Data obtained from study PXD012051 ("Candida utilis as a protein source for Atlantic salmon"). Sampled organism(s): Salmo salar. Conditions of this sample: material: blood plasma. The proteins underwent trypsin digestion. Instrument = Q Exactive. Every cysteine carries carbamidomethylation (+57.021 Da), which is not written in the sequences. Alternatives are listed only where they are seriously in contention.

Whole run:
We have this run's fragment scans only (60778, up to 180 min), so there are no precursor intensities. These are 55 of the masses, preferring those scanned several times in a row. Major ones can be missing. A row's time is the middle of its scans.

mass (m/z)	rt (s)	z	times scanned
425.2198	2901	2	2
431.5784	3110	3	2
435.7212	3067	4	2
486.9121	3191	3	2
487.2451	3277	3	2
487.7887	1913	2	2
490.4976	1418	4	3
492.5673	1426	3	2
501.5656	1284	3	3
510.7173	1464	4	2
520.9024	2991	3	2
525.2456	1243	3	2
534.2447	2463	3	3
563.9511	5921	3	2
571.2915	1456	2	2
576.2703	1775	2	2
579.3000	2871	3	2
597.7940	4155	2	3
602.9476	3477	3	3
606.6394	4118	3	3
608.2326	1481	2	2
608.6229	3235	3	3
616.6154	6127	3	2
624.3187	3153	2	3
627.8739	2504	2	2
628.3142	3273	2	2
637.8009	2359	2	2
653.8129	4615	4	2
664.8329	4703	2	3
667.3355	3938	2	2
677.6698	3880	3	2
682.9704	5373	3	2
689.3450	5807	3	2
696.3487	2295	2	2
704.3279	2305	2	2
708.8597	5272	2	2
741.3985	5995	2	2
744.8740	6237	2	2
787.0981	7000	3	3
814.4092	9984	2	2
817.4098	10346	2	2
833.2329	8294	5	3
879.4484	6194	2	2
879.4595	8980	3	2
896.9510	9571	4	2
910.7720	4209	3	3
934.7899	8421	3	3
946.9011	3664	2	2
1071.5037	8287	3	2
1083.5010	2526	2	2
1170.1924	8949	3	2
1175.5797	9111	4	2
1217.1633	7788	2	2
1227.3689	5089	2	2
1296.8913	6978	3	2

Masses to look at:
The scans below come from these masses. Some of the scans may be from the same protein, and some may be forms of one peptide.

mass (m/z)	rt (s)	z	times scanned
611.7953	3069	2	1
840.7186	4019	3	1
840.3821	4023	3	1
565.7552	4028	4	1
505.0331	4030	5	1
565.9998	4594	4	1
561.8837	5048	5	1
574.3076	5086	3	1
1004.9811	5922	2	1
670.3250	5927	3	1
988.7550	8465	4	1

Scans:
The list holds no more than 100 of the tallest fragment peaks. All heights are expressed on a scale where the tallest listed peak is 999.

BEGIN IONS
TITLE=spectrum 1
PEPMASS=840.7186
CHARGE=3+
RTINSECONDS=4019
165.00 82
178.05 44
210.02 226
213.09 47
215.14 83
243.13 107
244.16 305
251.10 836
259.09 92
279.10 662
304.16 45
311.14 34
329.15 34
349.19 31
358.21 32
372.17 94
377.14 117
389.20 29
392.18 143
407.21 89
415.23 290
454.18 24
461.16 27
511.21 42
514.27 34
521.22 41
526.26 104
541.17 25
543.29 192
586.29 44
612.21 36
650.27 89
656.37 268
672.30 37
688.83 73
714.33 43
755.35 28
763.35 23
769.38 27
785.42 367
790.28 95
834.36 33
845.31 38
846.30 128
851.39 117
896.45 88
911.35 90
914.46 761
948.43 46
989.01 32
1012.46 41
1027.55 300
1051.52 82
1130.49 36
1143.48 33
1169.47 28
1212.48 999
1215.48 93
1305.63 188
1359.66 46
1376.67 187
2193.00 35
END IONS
Annotation: y3 = 349.19, b3-H2O = 389.20, b3 = 407.21, y9 2+ = 526.26, y12 2+ = 688.83, y6 = 714.33, y7-NH3 = 834.36, y7 = 851.39, y9 = 1051.52, y19 2+ = 1130.49, b9 = 1143.48, y12-NH3 = 1359.66, y12 = 1376.67
Best match: MKFSDEEEFPDLSLHNNHMAK as its M+1 isotope (prob. 0.90)

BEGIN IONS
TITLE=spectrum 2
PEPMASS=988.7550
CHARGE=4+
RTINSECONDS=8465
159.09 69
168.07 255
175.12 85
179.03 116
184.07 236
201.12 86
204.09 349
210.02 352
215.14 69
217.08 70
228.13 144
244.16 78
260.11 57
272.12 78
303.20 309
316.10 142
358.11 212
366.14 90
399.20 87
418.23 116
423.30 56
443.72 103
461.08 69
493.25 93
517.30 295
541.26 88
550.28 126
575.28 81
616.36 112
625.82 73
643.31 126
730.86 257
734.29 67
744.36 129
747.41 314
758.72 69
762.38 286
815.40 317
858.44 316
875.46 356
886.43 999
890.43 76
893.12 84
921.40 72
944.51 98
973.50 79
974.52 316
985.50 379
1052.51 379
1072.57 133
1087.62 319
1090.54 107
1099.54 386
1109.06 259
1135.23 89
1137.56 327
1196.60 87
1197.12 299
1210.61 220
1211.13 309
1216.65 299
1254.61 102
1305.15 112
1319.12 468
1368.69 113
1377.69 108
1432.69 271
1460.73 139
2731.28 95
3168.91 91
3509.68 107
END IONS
Annotation: int GGI = 228.13, int GVD = 272.12, y3 = 303.20, b9-H2O 2+ = 399.20, y4 = 418.23, y5 = 517.30, y6 = 616.36, b7 = 643.31, b8 = 744.36, y7 = 747.41, b9 = 815.40, y8-NH3 = 858.44, y8 = 875.46, y9 = 974.52, b14-H2O = 1210.61
Best match: RGTGGVDTASVGGIFDISNADRLGSSEVQQVQMVVDGVK as its M+3 isotope (prob. 0.85) / another sequence or form (prob. 0.15)

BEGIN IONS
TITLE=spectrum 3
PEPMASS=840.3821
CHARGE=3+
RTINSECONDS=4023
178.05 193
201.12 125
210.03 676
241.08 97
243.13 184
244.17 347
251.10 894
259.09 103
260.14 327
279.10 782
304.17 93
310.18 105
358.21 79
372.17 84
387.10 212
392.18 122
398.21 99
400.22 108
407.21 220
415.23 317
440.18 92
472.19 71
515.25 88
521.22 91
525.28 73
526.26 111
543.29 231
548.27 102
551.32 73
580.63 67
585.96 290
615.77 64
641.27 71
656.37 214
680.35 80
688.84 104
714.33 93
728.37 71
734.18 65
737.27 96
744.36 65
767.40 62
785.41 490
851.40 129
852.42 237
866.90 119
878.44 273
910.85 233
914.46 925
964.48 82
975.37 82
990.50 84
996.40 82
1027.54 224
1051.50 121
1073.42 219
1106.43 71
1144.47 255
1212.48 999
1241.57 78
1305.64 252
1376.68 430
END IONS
Annotation: y2-NH3 = 201.12, b2 = 260.14, b3 = 407.21, y9 2+ = 526.26, y12 2+ = 688.84, y6 = 714.33, y7 = 851.40, y8 = 964.48, b8 = 996.40, y12 = 1376.68
Best match: MKFSDEEEFPDLSLHNNHMAK (prob. 0.90)

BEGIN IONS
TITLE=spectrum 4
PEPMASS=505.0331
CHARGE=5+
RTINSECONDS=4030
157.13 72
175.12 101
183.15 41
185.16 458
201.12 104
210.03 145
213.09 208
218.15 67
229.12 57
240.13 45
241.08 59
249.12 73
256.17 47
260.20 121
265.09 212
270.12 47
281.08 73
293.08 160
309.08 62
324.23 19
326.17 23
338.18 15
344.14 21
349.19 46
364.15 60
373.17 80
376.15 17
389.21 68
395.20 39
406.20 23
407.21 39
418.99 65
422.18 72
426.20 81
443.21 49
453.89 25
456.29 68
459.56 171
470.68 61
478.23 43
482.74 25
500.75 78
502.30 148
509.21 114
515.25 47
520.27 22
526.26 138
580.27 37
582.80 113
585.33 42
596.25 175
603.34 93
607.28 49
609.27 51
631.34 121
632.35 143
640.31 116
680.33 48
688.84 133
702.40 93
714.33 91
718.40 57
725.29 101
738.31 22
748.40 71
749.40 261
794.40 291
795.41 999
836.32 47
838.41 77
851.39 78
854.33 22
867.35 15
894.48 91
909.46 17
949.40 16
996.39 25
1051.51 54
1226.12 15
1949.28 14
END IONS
Annotation: y2-NH3 = 201.12, y2 = 218.15, int PDL = 326.17, int SLH = 338.18, y3 = 349.19, b3 = 407.21, y7 2+ = 426.20, y12 3+ = 459.56, int KFSD = 478.23, y8 2+ = 482.74, y9 2+ = 526.26, y10 2+ = 582.80, b5 = 609.27, y11 2+ = 640.31, y12-NH3 2+ = 680.33, y12 2+ = 688.84, y6 = 714.33, b6 = 738.31, y7 = 851.39, b7 = 867.35, b8 = 996.39, y9 = 1051.51
Best match: MKFSDEEEFPDLSLHNNHMAK as its M+2 isotope (prob. 0.99)

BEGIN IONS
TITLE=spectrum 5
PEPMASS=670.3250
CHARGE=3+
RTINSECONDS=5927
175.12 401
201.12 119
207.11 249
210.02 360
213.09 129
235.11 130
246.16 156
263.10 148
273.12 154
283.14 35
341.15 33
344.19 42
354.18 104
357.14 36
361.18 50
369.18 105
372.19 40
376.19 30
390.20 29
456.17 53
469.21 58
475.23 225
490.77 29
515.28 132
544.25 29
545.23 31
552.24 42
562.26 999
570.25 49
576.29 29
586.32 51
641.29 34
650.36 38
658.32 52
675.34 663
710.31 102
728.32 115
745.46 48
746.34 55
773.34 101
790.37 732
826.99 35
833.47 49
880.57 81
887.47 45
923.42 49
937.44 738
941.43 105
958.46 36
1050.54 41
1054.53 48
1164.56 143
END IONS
Annotation: y1 = 175.12, int IS = 201.12, int FD-CO = 235.11, int FD = 263.10, b4 = 273.12, a5 = 344.19, b5-H2O = 354.18, y3 = 361.18, b5 = 372.19, int IFD = 376.19, b6-H2O = 469.21, y4 = 475.23, y5-H2O = 544.25, y5-NH3 = 545.23, y5 = 562.26, b7-H2O = 570.25, b8-H2O = 641.29, y6-NH3 = 658.32, y6 = 675.34, b9-H2O = 728.32, y7-NH3 = 773.34, y7 = 790.37, y8 = 937.44, b12-H2O = 941.43, y11 = 1164.56
Best match: GTGGVDTASVGGIFDISNADR (prob. 0.99)

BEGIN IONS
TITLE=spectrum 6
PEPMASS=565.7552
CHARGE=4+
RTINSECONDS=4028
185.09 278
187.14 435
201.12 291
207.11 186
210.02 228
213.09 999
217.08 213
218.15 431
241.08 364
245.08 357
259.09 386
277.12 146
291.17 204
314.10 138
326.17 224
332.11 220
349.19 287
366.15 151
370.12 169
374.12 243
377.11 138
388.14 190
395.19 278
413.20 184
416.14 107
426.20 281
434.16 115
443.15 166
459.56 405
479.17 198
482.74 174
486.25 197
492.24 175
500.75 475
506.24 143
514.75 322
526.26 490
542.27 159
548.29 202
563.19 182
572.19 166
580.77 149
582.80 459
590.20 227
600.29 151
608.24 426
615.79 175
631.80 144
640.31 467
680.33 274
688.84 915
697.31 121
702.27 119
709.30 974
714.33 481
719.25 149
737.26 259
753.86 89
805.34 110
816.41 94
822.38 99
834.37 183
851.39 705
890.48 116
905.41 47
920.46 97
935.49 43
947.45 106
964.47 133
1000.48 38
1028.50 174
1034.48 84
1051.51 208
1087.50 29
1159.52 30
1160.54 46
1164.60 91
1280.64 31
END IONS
Compared with scan 3, the neutral mass is about 259.13 Da lighter. Shared peaks include that scan's y6, y7, y8, y9 2+ and y12 2+. Shifted by that mass: scan 3's b8 to 737.26 (b6 here).
Annotation: int PD-CO = 185.09, y2-NH3 = 201.12, a2 = 207.11, int PD = 213.09, int DE-CO = 217.08, y2 = 218.15, int EE-H2O = 241.08, int DE = 245.08, int EE = 259.09, int EF = 277.12, int PDL = 326.17, y3 = 349.19, int HNN = 366.15, int DEE = 374.12, int PDLS = 413.20, y7 2+ = 426.20, y12 3+ = 459.56, b4 = 479.17, y8 2+ = 482.74, y4 = 486.25, y9 2+ = 526.26, y10 2+ = 582.80, y5 = 600.29, y11-NH3 2+ = 631.80, y11 2+ = 640.31, y12-NH3 2+ = 680.33, y12 2+ = 688.84, y6-NH3 = 697.31, y6 = 714.33, b6-H2O = 719.25, b6 = 737.26, y13-NH3 2+ = 753.86, y7-NH3 = 834.37, y7 = 851.39, y8-NH3 = 947.45, y8 = 964.47, y9-NH3 = 1034.48, y9 = 1051.51, y10 = 1164.60
Best match: FSDEEEFPDLSLHNNHMAK (prob. 0.99)

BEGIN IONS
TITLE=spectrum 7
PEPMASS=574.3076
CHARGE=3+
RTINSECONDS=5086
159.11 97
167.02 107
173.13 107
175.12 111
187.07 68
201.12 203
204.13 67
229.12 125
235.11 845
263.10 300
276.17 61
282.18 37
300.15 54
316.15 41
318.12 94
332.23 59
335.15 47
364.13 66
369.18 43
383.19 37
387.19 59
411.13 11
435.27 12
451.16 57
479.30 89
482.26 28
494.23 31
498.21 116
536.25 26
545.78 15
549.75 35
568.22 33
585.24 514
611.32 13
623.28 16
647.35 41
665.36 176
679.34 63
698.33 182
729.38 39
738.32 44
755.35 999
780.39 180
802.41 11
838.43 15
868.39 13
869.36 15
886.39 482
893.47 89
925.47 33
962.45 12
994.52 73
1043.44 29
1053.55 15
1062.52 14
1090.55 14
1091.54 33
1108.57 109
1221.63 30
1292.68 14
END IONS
Annotation: a2 = 173.13, b2 = 201.12, y2 = 204.13, b3-H2O = 282.18, int VEA = 300.15, int SVE = 316.15, y3 = 332.23, int SVEA = 387.19, y4 = 479.30, b5-H2O = 482.26, y10-H2O 2+ = 545.78, y11 2+ = 611.32, y6-H2O = 647.35, y6 = 665.36, y7 = 780.39, y8 = 893.47, y9 = 994.52, y10-H2O = 1090.55, y10-NH3 = 1091.54, y10 = 1108.57, y11 = 1221.63, y12 = 1292.68
Best match: LSVEALNTLDGEFKGK (prob. 0.99)
Apparently also in the isolation window: DFMGLSYCR (2+), giving y1 = 175.12, b2 = 263.10, y2 = 335.15, b4 = 451.16, y3 = 498.21, y4 = 585.24, y5 = 698.33, y6 = 755.35, y7 = 886.39

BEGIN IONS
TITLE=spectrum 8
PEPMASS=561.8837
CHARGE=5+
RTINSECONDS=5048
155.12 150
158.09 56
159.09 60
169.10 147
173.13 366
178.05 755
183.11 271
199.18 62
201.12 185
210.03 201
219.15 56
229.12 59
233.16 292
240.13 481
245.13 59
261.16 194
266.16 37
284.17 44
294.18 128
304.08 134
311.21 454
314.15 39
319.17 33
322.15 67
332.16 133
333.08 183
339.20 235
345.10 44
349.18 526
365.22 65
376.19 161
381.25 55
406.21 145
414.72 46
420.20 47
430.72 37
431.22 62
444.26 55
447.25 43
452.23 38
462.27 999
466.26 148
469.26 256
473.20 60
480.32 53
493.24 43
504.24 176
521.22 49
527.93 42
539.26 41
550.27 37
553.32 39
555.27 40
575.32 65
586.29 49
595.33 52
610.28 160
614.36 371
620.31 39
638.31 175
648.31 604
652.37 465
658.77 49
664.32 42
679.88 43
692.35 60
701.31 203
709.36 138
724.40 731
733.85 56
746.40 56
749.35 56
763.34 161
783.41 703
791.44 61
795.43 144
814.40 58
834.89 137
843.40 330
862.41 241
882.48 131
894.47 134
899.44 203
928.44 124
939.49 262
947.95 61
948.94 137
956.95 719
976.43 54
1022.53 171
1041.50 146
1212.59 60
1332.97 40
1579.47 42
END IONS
Annotation: y1-NH3 = 158.09, y2-NH3 = 245.13, b2 = 266.16, y3-NH3 = 332.16, int GGDD = 345.10, y3 = 349.18, b7-NH3 2+ = 420.20, y4-H2O = 444.26, y4 = 462.27, b8 2+ = 493.24, int LNFE = 504.24, b9 2+ = 550.27, b5 = 595.33, b17 3+ = 638.31, b6-NH3 = 692.35, b6 = 709.36, y6 = 724.40, y7 = 795.43, b16 2+ = 899.44, b17-H2O 2+ = 947.95, b17 2+ = 956.95, b10 = 1212.59
Best match: HKTDLNFENLKGGDDLDPAYVLSSR as its M+1 isotope (prob. 0.99)

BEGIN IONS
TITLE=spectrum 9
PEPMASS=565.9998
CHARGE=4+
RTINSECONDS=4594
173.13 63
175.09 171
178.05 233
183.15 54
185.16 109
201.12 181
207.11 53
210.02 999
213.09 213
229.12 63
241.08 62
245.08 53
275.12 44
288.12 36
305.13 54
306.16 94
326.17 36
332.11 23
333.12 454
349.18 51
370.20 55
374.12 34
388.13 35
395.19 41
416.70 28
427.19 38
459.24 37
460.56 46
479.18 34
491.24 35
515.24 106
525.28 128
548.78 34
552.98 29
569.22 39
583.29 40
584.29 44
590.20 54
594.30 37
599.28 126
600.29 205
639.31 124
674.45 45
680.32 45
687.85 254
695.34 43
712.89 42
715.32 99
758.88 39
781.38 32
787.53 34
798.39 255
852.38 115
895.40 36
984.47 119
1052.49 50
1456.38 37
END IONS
Against scan 6, the neutral mass is about 0.98 Da heavier. Recurring here: that scan's b4 and y5. Moved by the same mass, divided by the ion's charge: scan 6's y6 to 715.32, y7 to 852.38, y9 to 1052.49, y10 2+ to 583.29.
Annotation: y2-NH3 = 201.12, a2 = 207.11, b4 = 479.18, y10 2+ = 583.29, y5 = 600.29, y6 = 715.32, y7 = 852.38, y9 = 1052.49
Best match: FSDEEEFPDLSLHN[+0.9840]NHMAK (prob. 0.75) / FSDEEEFPDLSLHNN[+0.9840]HMAK (prob. 0.10)

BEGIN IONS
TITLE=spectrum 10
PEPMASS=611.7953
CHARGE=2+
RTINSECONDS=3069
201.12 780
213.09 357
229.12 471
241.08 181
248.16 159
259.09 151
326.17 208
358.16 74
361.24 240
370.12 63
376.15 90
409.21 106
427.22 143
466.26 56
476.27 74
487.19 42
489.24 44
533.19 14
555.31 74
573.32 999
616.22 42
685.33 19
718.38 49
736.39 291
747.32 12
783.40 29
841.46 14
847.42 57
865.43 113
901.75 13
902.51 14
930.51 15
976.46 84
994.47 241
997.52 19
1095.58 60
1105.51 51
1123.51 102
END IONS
Annotation: a2 = 201.12, int PD = 213.09, b2 = 229.12, int EE-H2O = 241.08, y2 = 248.16, int EE = 259.09, int PDL = 326.17, b3 = 358.16, y3 = 361.24, int YPD = 376.15, int PDLT = 427.22, y4 = 476.27, int YPDL = 489.24, y5-H2O = 555.31, y5 = 573.32, y6-H2O = 718.38, y6 = 736.39, b6 = 747.32, y7-H2O = 847.42, y7 = 865.43, y8-H2O = 976.46, y8 = 994.47, y9-H2O = 1105.51, y9 = 1123.51
Best match: VEEEYPDLTK (prob. 0.99)
Apparently also in the isolation window: KVGGVMSVTAFK (2+), giving y4 = 466.26, y7 = 783.40, b10 = 930.51, y11 = 1095.58

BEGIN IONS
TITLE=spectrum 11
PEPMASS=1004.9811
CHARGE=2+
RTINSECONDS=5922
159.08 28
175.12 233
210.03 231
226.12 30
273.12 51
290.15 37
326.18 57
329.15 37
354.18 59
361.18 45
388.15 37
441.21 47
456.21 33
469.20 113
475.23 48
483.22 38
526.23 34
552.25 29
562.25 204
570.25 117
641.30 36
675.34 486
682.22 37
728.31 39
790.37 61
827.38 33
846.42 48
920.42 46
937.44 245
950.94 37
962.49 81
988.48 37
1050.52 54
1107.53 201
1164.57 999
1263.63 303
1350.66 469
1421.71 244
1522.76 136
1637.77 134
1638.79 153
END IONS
The same neutral mass as scan 5, at another charge and at about the same time. Shared peaks include scan 5's y1, y3, y4, y5, y6, y7, y8 and y11.
Annotation: b2 = 159.08, y1 = 175.12, b4 = 273.12, y2 = 290.15, int GGVD = 329.15, b5-H2O = 354.18, y3 = 361.18, b6-H2O = 469.20, y4 = 475.23, y5 = 562.25, b7-H2O = 570.25, b8-H2O = 641.30, y6 = 675.34, b9-H2O = 728.31, y7 = 790.37, b10-H2O = 827.38, y8-NH3 = 920.42, y8 = 937.44, y9 = 1050.52, y10 = 1107.53, y11 = 1164.57, y12 = 1263.63, y13 = 1350.66, y14 = 1421.71, y15 = 1522.76, y16 = 1637.77, y16 iso1 = 1638.79
Best match: GTGGVDTASVGGIFDISNADR (prob. 0.99)

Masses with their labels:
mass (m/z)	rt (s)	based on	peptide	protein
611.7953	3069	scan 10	VEEEYPDLTK	a variant or close relative of ckm1
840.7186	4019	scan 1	MKFSDEEEFPDLSLHNNHMAK as its M+1 isotope	ckm1
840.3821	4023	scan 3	MKFSDEEEFPDLSLHNNHMAK	ckm1
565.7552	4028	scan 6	FSDEEEFPDLSLHNNHMAK	ckm1
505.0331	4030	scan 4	MKFSDEEEFPDLSLHNNHMAK as its M+2 isotope	ckm1
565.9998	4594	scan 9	FSDEEEFPDLSLHN[+0.9840]NHMAK (site uncertain)	ckm1
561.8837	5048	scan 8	HKTDLNFENLKGGDDLDPAYVLSSR as its M+1 isotope	ckm1
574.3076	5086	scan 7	LSVEALNTLDGEFKGK	a variant or close relative of ckm1
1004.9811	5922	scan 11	GTGGVDTASVGGIFDISNADR	ckm1
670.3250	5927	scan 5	GTGGVDTASVGGIFDISNADR	ckm1
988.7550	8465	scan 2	RGTGGVDTASVGGIFDISNADRLGSSEVQQVQMVVDGVK as its M+3 isotope	ckm1

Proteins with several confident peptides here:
- Scans 1, 2, 3, 4, 5, 6, 7, 8, 9, 10 and 11: 7 peptides of creatine kinase (ckm1, B5DGN9) or of its close relatives.